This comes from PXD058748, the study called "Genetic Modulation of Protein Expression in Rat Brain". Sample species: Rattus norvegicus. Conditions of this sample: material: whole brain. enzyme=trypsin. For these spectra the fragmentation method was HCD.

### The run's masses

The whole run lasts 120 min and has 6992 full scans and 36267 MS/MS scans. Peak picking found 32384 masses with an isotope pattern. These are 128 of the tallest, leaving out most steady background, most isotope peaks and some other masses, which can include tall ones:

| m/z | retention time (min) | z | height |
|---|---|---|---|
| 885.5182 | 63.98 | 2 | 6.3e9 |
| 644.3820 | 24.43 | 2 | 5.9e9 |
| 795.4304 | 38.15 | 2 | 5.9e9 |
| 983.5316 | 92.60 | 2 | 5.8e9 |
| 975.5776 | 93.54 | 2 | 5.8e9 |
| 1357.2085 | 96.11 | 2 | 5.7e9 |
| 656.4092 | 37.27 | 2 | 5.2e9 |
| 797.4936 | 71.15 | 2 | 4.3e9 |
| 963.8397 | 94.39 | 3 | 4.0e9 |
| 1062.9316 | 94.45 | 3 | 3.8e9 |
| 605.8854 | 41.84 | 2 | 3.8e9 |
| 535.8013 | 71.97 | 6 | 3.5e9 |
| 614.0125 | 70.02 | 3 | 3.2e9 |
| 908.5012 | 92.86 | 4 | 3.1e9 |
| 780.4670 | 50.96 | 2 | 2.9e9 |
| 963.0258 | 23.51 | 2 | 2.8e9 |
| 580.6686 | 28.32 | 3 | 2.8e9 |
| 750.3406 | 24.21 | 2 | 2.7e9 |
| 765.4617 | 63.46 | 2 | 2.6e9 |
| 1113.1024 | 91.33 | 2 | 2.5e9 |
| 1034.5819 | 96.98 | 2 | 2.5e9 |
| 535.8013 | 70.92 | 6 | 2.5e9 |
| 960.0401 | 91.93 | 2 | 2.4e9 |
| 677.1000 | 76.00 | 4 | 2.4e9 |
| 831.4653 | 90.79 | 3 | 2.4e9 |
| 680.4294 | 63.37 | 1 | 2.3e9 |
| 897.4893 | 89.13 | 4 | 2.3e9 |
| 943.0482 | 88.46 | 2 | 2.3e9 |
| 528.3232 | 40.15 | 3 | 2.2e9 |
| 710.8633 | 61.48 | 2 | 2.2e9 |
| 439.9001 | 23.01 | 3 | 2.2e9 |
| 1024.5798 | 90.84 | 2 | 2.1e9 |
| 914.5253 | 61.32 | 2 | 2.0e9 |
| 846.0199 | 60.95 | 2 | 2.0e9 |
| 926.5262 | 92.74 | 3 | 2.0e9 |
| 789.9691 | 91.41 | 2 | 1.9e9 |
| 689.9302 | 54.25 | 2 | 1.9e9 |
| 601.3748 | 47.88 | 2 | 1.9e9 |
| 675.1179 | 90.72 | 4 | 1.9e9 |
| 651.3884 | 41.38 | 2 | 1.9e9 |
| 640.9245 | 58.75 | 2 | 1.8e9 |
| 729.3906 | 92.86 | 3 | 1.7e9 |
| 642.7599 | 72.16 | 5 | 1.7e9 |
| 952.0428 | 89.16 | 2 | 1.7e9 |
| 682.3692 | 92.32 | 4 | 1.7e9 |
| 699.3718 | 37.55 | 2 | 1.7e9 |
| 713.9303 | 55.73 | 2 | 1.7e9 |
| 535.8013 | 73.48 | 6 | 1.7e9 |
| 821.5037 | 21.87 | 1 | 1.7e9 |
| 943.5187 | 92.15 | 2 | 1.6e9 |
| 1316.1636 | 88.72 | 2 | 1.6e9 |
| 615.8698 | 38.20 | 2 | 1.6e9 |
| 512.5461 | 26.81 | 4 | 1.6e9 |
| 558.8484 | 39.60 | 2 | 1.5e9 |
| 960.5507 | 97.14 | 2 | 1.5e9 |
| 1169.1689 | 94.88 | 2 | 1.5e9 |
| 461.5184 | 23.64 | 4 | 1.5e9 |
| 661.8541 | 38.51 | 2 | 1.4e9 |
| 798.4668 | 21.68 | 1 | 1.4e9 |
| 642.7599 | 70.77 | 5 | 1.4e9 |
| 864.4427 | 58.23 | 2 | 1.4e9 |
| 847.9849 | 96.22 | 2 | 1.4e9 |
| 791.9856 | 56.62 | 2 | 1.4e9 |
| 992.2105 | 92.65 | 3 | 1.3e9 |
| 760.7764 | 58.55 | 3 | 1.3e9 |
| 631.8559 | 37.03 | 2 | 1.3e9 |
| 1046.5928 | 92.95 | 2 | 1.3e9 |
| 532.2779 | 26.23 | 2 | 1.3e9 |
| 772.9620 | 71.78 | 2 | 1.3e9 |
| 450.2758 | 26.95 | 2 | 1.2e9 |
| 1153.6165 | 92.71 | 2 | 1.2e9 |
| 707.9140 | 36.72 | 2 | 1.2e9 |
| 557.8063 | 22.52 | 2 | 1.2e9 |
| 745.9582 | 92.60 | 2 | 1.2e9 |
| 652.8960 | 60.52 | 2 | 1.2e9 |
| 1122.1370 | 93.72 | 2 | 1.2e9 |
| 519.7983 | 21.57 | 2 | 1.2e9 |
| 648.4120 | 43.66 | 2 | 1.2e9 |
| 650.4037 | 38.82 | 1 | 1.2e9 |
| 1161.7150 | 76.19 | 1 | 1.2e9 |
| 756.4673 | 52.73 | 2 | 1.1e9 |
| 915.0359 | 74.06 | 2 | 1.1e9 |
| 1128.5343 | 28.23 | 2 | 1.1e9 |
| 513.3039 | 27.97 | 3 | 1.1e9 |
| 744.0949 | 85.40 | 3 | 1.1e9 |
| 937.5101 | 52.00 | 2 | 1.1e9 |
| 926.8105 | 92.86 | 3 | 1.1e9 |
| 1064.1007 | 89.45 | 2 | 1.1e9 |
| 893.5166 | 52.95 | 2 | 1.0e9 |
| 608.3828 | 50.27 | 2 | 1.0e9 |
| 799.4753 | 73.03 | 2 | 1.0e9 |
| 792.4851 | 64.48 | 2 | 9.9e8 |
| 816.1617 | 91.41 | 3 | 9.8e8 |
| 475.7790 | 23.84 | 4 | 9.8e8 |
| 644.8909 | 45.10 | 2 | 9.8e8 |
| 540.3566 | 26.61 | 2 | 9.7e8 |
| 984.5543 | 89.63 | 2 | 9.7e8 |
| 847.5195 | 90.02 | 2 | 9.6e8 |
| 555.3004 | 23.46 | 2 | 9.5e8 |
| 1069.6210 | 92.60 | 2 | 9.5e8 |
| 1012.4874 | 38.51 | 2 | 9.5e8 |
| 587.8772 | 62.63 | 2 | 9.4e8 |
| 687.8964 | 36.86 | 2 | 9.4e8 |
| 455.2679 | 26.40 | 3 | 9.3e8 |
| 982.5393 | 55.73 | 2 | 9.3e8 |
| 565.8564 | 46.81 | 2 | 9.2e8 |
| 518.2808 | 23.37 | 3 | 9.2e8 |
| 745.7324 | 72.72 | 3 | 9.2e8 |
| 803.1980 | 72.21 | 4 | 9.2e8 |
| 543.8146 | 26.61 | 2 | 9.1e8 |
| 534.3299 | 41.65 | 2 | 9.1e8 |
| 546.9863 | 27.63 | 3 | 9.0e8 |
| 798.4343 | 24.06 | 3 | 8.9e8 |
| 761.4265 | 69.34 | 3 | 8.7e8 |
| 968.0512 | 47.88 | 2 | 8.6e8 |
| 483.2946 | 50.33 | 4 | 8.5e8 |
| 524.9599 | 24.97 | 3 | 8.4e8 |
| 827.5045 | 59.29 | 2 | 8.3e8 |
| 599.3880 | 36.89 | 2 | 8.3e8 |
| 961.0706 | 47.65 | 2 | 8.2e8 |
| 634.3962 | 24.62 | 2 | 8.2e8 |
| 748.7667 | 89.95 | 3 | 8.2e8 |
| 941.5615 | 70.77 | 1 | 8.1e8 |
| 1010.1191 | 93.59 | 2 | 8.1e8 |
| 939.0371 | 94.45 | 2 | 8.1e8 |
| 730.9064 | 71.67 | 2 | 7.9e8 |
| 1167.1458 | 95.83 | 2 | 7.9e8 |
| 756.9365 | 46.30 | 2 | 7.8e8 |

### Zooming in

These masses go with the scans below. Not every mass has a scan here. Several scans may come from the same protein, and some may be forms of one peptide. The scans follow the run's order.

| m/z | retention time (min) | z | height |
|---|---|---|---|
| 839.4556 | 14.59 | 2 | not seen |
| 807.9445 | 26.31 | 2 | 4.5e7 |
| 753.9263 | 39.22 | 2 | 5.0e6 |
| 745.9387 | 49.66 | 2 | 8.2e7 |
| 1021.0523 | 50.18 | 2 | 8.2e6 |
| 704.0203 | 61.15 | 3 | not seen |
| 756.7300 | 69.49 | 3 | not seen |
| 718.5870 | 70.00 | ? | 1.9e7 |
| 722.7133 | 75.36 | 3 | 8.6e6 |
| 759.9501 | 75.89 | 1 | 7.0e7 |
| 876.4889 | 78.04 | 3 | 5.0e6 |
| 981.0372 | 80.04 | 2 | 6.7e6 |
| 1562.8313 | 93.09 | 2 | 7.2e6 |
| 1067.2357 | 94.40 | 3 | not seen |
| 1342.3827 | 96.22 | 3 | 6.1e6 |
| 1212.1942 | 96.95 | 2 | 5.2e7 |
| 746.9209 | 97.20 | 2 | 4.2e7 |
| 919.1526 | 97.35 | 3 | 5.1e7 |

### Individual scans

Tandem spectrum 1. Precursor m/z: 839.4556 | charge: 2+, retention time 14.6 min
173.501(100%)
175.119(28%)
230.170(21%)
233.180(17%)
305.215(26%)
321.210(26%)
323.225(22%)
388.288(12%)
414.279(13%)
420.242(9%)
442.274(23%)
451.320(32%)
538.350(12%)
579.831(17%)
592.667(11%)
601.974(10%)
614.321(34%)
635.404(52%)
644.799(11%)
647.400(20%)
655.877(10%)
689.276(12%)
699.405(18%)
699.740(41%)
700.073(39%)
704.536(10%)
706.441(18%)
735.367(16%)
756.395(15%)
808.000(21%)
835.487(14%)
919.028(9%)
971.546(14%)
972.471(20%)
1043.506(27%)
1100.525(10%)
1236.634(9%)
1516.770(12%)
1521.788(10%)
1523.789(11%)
Match: [TMTpro]-HGDAASEAPSK[TMTpro]
Confidence in the match: 99%
Close rivals: none
Protein: Chromogranin-A (Chga, P10354)
Peak annotations: whole tag = 305.215; a1 = 414.279; b1 = 442.274; y1 = 451.320; y2 = 538.350; b3 = 614.321; y3 = 635.404; y4 = 706.441; b5 = 756.395; y5 = 835.487; b7 = 972.471; b8 = 1043.506; y10 = 1236.634

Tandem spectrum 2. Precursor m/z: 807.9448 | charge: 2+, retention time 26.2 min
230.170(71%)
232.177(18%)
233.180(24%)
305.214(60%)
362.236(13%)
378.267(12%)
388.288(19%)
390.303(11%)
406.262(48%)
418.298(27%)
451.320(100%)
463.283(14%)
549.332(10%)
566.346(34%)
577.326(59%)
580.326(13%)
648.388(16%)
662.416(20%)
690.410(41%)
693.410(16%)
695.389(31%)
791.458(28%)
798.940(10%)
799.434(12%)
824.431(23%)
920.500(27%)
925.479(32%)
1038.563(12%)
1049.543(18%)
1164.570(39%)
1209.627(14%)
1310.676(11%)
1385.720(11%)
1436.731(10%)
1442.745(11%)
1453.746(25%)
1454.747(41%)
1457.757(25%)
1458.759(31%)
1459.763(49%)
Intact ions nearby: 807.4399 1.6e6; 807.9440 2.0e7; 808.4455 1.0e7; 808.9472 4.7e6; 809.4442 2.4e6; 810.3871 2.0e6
Match: [TMTpro]-TGNLTEEDK[TMTpro]
Confidence in the match: 99%
Close rivals: none
Protein: Plastin-3 (Pls3, Q63598)
Peak annotations: whole tag = 305.214; a1 = 378.267; b1 = 406.262; y1 = 451.320; b2 = 463.283; a3 = 549.332; y2 = 566.346; b3 = 577.326; a4 = 662.416; b4 = 690.410; y3 = 695.389; b5 = 791.458; p-H2O++ = 798.940; p-NH3++ = 799.434; y4 = 824.431; b6 = 920.500; y5 = 925.479; y6 = 1038.563; b7 = 1049.543; b8 = 1164.570; y8 = 1209.627

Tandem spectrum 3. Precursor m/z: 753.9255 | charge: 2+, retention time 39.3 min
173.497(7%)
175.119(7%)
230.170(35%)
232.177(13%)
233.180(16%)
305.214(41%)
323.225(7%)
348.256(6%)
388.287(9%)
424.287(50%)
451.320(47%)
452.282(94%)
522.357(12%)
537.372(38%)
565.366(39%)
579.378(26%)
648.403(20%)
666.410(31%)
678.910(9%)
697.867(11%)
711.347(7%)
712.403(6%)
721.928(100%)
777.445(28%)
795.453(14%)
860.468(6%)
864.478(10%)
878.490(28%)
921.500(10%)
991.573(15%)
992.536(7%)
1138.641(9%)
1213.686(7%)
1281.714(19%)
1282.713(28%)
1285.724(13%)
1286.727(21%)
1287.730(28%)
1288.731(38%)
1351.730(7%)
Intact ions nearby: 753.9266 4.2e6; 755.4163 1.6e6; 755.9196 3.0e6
Match: [TMTpro]-FIM[Oxidation]ESGAK[TMTpro]
Confidence in the match: 99%
Close rivals: none
Protein: Small ribosomal subunit protein uS3 (Rps3, P62909)
Peak annotations: whole tag = 305.214; a1 = 424.287; y1 = 451.320; b1 = 452.282; y2 = 522.357; a2 = 537.372; b2 = 565.366; y3 = 579.378; y4-H2O = 648.403; y4 = 666.410; b3 = 712.403; p-CH4SO++ = 721.928; y5-H2O = 777.445; y5 = 795.453; b5-CH4SO = 864.478; y6-CH4SO = 878.490; b6-CH4SO = 921.500; y7-CH4SO = 991.573; b7-CH4SO = 992.536

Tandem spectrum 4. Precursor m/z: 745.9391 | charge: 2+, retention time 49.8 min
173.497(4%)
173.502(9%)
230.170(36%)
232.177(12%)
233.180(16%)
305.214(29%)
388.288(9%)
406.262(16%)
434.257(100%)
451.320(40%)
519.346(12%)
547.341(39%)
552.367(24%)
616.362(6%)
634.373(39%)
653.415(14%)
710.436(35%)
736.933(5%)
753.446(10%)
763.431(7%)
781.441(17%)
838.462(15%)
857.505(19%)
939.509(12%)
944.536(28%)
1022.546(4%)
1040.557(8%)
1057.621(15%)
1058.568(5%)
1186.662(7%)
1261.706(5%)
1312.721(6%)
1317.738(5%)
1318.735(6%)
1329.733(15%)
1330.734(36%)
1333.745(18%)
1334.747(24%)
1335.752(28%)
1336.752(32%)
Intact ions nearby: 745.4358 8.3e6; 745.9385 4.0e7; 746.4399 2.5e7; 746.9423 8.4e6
Match: [TMTpro]-EISFGTTK[TMTpro]
Confidence in the match: 99%
Close rivals: none
Protein: T-complex protein 1 subunit epsilon (Cct5, Q68FQ0)
Peak annotations: whole tag = 305.214; a1 = 406.262; b1 = 434.257; y1 = 451.320; a2 = 519.346; b2 = 547.341; y2 = 552.367; b3-H2O = 616.362; b3 = 634.373; y3 = 653.415; y4 = 710.436; p-H2O++ = 736.933; a4 = 753.446; b4-H2O = 763.431; b4 = 781.441; b5 = 838.462; y5 = 857.505; b6 = 939.509; y6 = 944.536; b7-H2O = 1022.546; b7 = 1040.557; y7 = 1057.621

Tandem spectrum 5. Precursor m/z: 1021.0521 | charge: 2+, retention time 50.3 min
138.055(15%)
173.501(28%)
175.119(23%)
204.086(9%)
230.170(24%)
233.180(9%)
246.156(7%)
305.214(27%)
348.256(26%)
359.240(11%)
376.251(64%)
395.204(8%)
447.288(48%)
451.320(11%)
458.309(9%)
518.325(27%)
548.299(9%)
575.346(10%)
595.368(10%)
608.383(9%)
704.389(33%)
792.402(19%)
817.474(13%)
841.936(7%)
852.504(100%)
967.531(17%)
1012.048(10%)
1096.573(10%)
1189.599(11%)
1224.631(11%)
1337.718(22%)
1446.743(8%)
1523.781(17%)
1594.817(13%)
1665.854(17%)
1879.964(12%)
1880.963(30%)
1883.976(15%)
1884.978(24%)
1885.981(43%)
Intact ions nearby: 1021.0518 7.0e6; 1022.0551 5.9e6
Match: [TMTpro]-AAAGELQEDSGLHVLAR
Confidence in the match: 99%
Close rivals: none
Protein: EF-hand domain-containing protein D2 (Efhd2, Q4FZY0)
Peak annotations: y1 = 175.119; y2 = 246.156; whole tag = 305.214; a1 = 348.256; y3 = 359.240; b1 = 376.251; SGLH internal = 395.204; b2 = 447.288; y4 = 458.309; b3 = 518.325; b4 = 575.346; y5 = 595.368; b5 = 704.389; b13++ = 792.402; b6 = 817.474; b14++ = 841.936; y8 = 852.504; y9 = 967.531; p-H2O++ = 1012.048; y10 = 1096.573; b9 = 1189.599; y11 = 1224.631; y12 = 1337.718; b12 = 1446.743; y14 = 1523.781; y15 = 1594.817; y16 = 1665.854

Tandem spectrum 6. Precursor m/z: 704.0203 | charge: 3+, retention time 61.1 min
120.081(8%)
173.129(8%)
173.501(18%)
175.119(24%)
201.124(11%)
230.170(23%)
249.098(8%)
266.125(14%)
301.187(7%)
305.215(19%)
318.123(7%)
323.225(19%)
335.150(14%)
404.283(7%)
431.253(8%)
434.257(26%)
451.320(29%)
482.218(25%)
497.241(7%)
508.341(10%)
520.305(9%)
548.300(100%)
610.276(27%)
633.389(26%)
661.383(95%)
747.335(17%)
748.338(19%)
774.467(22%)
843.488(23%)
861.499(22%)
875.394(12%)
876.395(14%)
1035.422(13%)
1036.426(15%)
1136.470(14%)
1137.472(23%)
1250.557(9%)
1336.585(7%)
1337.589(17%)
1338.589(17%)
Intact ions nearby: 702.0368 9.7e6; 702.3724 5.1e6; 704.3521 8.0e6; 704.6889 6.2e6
Match: [TMTpro]-ENLLSLTC[Carbamidomethyl]QHQFC[Carbamidomethyl]R
Confidence in the match: 99%
Close rivals: none
Protein: E3 ubiquitin-protein ligase ARIH2 (Arih2, A0A8I6A0Y1)
Peak annotations: Imm-F = 120.081; LS-CO internal = 173.129; y1 = 175.119; LS internal = 201.124; QH internal = 266.125; whole tag = 305.215; y2-NH3 = 318.123; y2 = 335.150; b1 = 434.257; y3 = 482.218; a2 = 520.305; b2 = 548.300; y4 = 610.276; a3 = 633.389; b3 = 661.383; y5 = 747.335; b4 = 774.467; b5-H2O = 843.488; b5 = 861.499; y6 = 875.394; y7 = 1035.422; y7 isotope = 1036.426; y8 = 1136.470; y10 = 1336.585

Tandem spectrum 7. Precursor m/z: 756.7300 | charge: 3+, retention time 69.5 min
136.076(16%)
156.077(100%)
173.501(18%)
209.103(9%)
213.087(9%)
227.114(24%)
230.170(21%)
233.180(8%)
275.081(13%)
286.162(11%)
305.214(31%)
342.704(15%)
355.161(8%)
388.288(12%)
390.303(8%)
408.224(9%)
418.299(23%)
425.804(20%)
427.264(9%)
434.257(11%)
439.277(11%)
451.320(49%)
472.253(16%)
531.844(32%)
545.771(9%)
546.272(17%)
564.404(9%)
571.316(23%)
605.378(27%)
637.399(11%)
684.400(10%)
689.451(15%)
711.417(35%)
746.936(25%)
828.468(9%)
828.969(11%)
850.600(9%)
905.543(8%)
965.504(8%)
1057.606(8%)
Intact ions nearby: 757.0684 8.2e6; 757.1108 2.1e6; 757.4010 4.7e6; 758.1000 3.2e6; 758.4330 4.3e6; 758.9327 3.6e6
Match: [TMTpro]-EHIMQM[Oxidation]LQNADWK[TMTpro]
Confidence in the match: 99%
Close rivals: none
Protein: Importin 5 (Ipo5, A0ABK0LAL4)
Peak annotations: b2++ = 286.162; whole tag = 305.214; b3++ = 342.704; b4++ = 408.224; b1 = 434.257; y1 = 451.320; b5++ = 472.253; b6++ = 545.771; b2 = 571.316; y2 = 637.399; b3 = 684.400

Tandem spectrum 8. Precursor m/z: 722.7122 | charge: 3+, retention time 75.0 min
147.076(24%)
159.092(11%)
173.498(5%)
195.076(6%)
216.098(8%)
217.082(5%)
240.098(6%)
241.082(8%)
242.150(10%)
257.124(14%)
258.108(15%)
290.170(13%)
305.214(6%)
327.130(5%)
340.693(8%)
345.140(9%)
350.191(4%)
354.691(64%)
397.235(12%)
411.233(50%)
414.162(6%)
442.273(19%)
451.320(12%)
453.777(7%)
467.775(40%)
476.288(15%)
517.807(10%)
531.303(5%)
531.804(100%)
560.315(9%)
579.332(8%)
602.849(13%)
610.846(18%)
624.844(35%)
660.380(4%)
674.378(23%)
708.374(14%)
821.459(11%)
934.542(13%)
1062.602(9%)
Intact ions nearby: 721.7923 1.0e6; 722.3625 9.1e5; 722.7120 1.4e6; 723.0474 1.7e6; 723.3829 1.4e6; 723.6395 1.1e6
Match: [TMTpro]-HHEILQWVLQTDSQQ
Confidence in the match: 99%
Close rivals: none
Protein: Leucine-rich repeat-containing protein 59 (Lrrc59, Q5RJR8)
Peak annotations: y1 = 147.076; Imm-W = 159.092; SQ internal = 216.098; TD internal = 217.082; LQ internal = 242.150; y2-H2O = 257.124; y2-NH3 = 258.108; b2++ = 290.170; whole tag = 305.214; y3-NH3 = 345.140; b3++ = 354.691; b4++ = 411.233; b1 = 442.273; b5++ = 467.775; b6++ = 531.804; b2 = 579.332; b7++ = 624.844; b8++ = 674.378; b3 = 708.374; b4 = 821.459; b5 = 934.542; b6 = 1062.602

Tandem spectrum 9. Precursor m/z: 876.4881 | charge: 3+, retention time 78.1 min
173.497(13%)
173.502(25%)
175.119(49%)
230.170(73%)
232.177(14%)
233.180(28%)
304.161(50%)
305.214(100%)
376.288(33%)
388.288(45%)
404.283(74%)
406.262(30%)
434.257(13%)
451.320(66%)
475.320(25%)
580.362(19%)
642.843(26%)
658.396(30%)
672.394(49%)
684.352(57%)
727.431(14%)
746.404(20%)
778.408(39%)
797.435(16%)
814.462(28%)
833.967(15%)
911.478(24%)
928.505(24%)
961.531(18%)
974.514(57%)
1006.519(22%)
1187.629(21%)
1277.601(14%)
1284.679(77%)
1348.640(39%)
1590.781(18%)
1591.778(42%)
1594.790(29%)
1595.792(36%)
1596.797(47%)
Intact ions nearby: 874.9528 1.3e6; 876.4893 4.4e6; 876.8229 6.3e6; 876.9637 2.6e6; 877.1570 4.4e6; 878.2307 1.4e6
Match: [TMTpro]-TYDLNK[TMTpro]PPEFSFEK[TMTpro]
Confidence in the match: 99%
Close rivals: none
Protein: cGMP-dependent protein kinase 2 (Prkg2, Q64595)
Peak annotations: whole tag = 305.214; b1 = 406.262; y1 = 451.320; y2 = 580.362; y8++ = 642.843; b6++ = 672.394; b3 = 684.352; y3 = 727.431; b4 = 797.435; y4 = 814.462; b9++ = 833.967; b5 = 911.478; y5 = 961.531; y7 = 1187.629; y8 = 1284.679
Probably mixed in: [TMTpro]-VAGMDVELTVEER (2+), giving y1 = 175.119; y2 = 304.161; b2 = 475.320; y6 = 746.404; b5 = 778.408; y8 = 974.514; b7 = 1006.519; y11 = 1277.601; y12 = 1348.640

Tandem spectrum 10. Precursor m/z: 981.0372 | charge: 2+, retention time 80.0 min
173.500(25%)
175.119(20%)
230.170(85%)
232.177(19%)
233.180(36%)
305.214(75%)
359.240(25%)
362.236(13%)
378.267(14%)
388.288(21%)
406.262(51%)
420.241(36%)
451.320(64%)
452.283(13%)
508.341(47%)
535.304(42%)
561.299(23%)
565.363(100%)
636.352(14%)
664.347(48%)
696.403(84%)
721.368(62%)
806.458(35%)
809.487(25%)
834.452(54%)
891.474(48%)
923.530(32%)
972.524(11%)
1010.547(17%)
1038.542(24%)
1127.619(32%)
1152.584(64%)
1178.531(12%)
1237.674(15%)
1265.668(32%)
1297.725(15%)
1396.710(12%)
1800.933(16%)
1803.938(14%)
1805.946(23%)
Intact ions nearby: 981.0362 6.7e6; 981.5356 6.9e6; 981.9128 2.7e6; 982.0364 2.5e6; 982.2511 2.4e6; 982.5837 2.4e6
Match: [TMTpro]-TEEGLGFNIMGGK[TMTpro]
Confidence in the match: 99%
Close rivals: none
Protein: Protein lin-7 homolog C (Lin7c, Q792I0)
Peak annotations: whole tag = 305.214; a1 = 378.267; b1 = 406.262; y1 = 451.320; y2 = 508.341; b2 = 535.304; y3 = 565.363; a3 = 636.352; b3 = 664.347; y4 = 696.403; b4 = 721.368; a5 = 806.458; y5 = 809.487; b5 = 834.452; b6 = 891.474; y6 = 923.530; p-NH3++ = 972.524; a7 = 1010.547; b7 = 1038.542; y8 = 1127.619; b8 = 1152.584; a9 = 1237.674; b9 = 1265.668; y10 = 1297.725; b10 = 1396.710

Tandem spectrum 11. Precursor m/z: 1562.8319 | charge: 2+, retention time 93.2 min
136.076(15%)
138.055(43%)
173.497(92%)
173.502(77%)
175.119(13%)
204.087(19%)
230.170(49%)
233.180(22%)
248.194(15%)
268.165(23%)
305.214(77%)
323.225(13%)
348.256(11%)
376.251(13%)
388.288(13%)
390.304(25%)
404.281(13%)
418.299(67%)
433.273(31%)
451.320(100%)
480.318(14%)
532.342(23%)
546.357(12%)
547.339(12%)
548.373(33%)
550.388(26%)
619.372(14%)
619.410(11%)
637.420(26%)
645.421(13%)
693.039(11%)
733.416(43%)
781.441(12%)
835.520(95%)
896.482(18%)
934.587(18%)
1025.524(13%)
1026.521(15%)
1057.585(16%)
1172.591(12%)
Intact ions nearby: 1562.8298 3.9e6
Match: [TMTpro]-INSNYEFC[Carbamidomethyl]DTYPAVIVVPTSVK[TMTpro]
Confidence in the match: 99%
Close rivals: none
Protein: phosphatidylinositol-3,5-bisphosphate 3-phosphatase (Mtmr1, A0A8I5Y1D5)
Peak annotations: Imm-Y = 136.076; PAV internal = 268.165; whole tag = 305.214; a1 = 390.304; b1 = 418.299; y1 = 451.320; PAVIV internal = 480.318; b2 = 532.342; y2 = 550.388; b3 = 619.372; y3-H2O = 619.410; y3 = 637.420; b4 = 733.416; y5 = 835.520; b5 = 896.482; y6 = 934.587; b6 = 1025.524; b6 isotope = 1026.521; b7 = 1172.591

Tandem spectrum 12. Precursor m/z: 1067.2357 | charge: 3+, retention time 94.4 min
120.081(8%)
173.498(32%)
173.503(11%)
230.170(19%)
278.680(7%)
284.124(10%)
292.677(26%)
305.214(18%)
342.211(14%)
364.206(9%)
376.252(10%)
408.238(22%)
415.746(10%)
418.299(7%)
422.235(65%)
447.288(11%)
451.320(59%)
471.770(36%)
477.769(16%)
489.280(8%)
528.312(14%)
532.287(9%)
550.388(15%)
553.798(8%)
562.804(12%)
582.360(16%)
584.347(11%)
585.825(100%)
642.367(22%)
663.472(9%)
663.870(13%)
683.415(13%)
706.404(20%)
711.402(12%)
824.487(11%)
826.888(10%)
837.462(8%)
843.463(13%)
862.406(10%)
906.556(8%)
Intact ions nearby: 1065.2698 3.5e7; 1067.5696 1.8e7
Match: [TMTpro]-AATTGHVIDIYAC[Carbamidomethyl]ALDQTGLLEMK[TMTpro]
Confidence in the match: 99%
Close rivals: none
Protein: Protein transport protein SEC23 (Sec23a, F7F6X6)
Peak annotations: whole tag = 305.214; b1 = 376.252; b6++ = 422.235; b2 = 447.288; y1 = 451.320; b7++ = 471.770; b8++ = 528.312; y2 = 582.360; b9++ = 585.825; b10++ = 642.367; b5 = 706.404; y3 = 711.402; y4 = 824.487; b6 = 843.463

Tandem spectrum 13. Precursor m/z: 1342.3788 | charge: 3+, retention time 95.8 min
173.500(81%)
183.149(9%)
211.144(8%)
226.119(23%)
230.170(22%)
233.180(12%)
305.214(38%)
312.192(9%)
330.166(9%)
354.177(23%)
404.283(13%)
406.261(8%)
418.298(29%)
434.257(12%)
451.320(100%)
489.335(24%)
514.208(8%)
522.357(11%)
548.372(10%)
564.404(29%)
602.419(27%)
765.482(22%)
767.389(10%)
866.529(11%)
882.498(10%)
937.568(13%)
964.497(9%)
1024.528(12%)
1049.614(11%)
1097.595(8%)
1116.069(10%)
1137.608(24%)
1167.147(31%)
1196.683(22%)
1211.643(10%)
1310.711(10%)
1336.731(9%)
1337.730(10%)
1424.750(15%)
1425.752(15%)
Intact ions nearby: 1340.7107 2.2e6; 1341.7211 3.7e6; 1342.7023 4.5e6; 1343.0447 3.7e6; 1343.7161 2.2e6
Match: [TMTpro]-LALYTAC[Carbamidomethyl]GGVNPQQC[Carbamidomethyl]LPITLDVGTENEELLK[TMTpro]
Confidence in the match: 90%
Close rivals: none
Protein: NADP-dependent malic enzyme (Me1, P13697)
Peak annotations: LP-CO internal = 183.149; LP internal = 211.144; PQ internal = 226.119; whole tag = 305.214; PIT internal = 312.192; TLD internal = 330.166; PQQ internal = 354.177; b1 = 418.298; y1 = 451.320; b2 = 489.335; PQQC[Carbamidomethyl] internal = 514.208; y2 = 564.404; b3 = 602.419; b4 = 765.482; b5 = 866.529; b6 = 937.568; y6 = 1049.614; b7 = 1097.595; b9 = 1211.643; b10 = 1310.711; y9 = 1336.731; y9 isotope = 1337.730; b11 = 1424.750; b11 isotope = 1425.752

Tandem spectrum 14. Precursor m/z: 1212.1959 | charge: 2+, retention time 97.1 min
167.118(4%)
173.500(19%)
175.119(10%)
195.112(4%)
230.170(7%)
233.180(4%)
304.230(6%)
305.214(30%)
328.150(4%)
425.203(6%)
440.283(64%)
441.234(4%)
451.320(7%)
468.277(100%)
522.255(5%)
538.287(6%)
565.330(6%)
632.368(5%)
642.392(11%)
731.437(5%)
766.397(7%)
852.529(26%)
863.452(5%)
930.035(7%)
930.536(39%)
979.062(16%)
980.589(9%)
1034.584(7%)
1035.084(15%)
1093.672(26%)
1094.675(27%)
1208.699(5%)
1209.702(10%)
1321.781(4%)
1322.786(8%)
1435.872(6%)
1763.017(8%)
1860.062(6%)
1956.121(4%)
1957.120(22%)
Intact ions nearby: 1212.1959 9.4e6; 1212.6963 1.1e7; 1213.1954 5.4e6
Match: [TMTpro]-YPPPTELLDLQPLPVSALR
Confidence in the match: 99%
Close rivals: none
Protein: U5 small nuclear ribonucleoprotein 200 kDa helicase (Snrnp200, F1LNJ2)
Peak annotations: PP-CO internal = 167.118; y1 = 175.119; PP internal = 195.112; whole tag = 305.214; PTE internal = 328.150; PPTE internal = 425.203; a1 = 440.283; PTEL internal = 441.234; b1 = 468.277; PPPTE internal = 522.255; PPTEL internal = 538.287; b2 = 565.330; y6 = 642.392; y8 = 852.529; y17++ = 930.035; y9 = 980.589; y10 = 1093.672; y10 isotope = 1094.675; y11 = 1208.699; y12 = 1321.781; y18 = 1956.121

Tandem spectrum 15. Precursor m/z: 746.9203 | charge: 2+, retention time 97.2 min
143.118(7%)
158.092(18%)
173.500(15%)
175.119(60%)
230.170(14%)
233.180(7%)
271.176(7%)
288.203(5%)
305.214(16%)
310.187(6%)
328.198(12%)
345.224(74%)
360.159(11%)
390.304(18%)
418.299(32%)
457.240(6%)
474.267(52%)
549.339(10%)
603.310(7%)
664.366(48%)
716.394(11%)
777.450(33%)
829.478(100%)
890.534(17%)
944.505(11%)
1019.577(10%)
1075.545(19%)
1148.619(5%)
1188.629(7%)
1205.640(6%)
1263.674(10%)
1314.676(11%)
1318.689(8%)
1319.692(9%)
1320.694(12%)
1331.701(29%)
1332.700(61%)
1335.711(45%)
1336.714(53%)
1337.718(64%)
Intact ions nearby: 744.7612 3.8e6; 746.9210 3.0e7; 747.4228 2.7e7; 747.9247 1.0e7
Match: [TMTpro]-LMDLLEEGLR
Confidence in the match: 99%
Close rivals: none
Protein: Arginine--tRNA ligase, cytoplasmic (Rars1, P40329)
Peak annotations: y1-NH3 = 158.092; y1 = 175.119; y2-NH3 = 271.176; y2 = 288.203; whole tag = 305.214; y3-NH3 = 328.198; y3 = 345.224; MDL internal = 360.159; a1 = 390.304; b1 = 418.299; y4-NH3 = 457.240; y4 = 474.267; b2 = 549.339; y5 = 603.310; b3 = 664.366; y6 = 716.394; b4 = 777.450; y7 = 829.478; b5 = 890.534; y8 = 944.505; b6 = 1019.577; y9 = 1075.545; b7 = 1148.619; b8 = 1205.640

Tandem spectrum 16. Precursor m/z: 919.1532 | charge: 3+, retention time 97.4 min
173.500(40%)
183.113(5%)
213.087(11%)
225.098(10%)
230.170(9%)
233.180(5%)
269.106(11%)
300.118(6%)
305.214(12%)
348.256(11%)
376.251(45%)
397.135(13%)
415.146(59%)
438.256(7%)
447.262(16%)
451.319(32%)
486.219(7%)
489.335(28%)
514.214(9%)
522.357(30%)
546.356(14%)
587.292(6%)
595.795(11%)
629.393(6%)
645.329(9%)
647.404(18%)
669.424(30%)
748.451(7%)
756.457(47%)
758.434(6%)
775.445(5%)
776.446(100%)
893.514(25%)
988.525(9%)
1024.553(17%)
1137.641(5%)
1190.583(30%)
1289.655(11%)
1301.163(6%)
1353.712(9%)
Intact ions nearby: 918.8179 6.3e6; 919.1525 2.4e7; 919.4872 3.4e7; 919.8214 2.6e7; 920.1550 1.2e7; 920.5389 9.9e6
Match: [TMTpro]-AIGTEPDSDVLSEIMHSFAK[TMTpro]
Confidence in the match: 99%
Close rivals: none
Protein: Importin 5 (Ipo5, A0ABK0LAL4)
Peak annotations: PD internal = 213.087; HS internal = 225.098; MH internal = 269.106; PDS internal = 300.118; whole tag = 305.214; a1 = 348.256; b1 = 376.251; PDSD internal = 415.146; y5-H2O++ = 438.256; y5++ = 447.262; y1 = 451.319; b2 = 489.335; PDSDV internal = 514.214; y2 = 522.357; b3 = 546.356; b4-H2O = 629.393; b4 = 647.404; y3 = 669.424; a5 = 748.451; y4 = 756.457; b5-H2O = 758.434; b5 = 776.446; y5 = 893.514; b7 = 988.525; y6 = 1024.553; y7 = 1137.641; b9 = 1190.583; b10 = 1289.655; y9 = 1353.712

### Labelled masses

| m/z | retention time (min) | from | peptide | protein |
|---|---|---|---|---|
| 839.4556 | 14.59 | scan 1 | [TMTpro]-HGDAASEAPSK[TMTpro] | Chga |
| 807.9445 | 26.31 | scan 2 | [TMTpro]-TGNLTEEDK[TMTpro] | Pls3 |
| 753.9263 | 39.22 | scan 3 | [TMTpro]-FIM[Oxidation]ESGAK[TMTpro] | Rps3 |
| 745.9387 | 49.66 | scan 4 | [TMTpro]-EISFGTTK[TMTpro] | Cct5 |
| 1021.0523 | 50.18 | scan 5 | [TMTpro]-AAAGELQEDSGLHVLAR | Efhd2 |
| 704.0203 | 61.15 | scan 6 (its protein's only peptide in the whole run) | [TMTpro]-ENLLSLTC[Carbamidomethyl]QHQFC[Carbamidomethyl]R | Arih2 (rests on one peptide) |
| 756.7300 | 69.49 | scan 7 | [TMTpro]-EHIMQM[Oxidation]LQNADWK[TMTpro] | Ipo5 |
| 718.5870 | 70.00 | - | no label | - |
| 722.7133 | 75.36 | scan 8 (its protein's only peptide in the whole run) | [TMTpro]-HHEILQWVLQTDSQQ | Lrrc59 (rests on one peptide) |
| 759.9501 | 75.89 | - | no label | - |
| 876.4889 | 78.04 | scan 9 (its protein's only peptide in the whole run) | [TMTpro]-TYDLNK[TMTpro]PPEFSFEK[TMTpro] | Prkg2 (rests on one peptide) |
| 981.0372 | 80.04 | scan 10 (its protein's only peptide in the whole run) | [TMTpro]-TEEGLGFNIMGGK[TMTpro] | Lin7c (rests on one peptide) |
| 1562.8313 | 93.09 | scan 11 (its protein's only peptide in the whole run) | [TMTpro]-INSNYEFC[Carbamidomethyl]DTYPAVIVVPTSVK[TMTpro] | Mtmr1 (rests on one peptide) |
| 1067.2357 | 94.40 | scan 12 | [TMTpro]-AATTGHVIDIYAC[Carbamidomethyl]ALDQTGLLEMK[TMTpro] | Sec23a |
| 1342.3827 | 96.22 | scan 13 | [TMTpro]-LALYTAC[Carbamidomethyl]GGVNPQQC[Carbamidomethyl]LPITLDVGTENEELLK[TMTpro] | Me1 |
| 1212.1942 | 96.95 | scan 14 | [TMTpro]-YPPPTELLDLQPLPVSALR | Snrnp200 |
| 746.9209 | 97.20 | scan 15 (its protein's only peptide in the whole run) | [TMTpro]-LMDLLEEGLR | Rars1 (rests on one peptide) |
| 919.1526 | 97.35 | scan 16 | [TMTpro]-AIGTEPDSDVLSEIMHSFAK[TMTpro] | Ipo5 |

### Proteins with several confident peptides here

- Scans 7 and 16: 2 peptides of Importin 5 (Ipo5, A0ABK0LAL4). These scans cover residues 506-518 and 901-920 of its 1242 residues.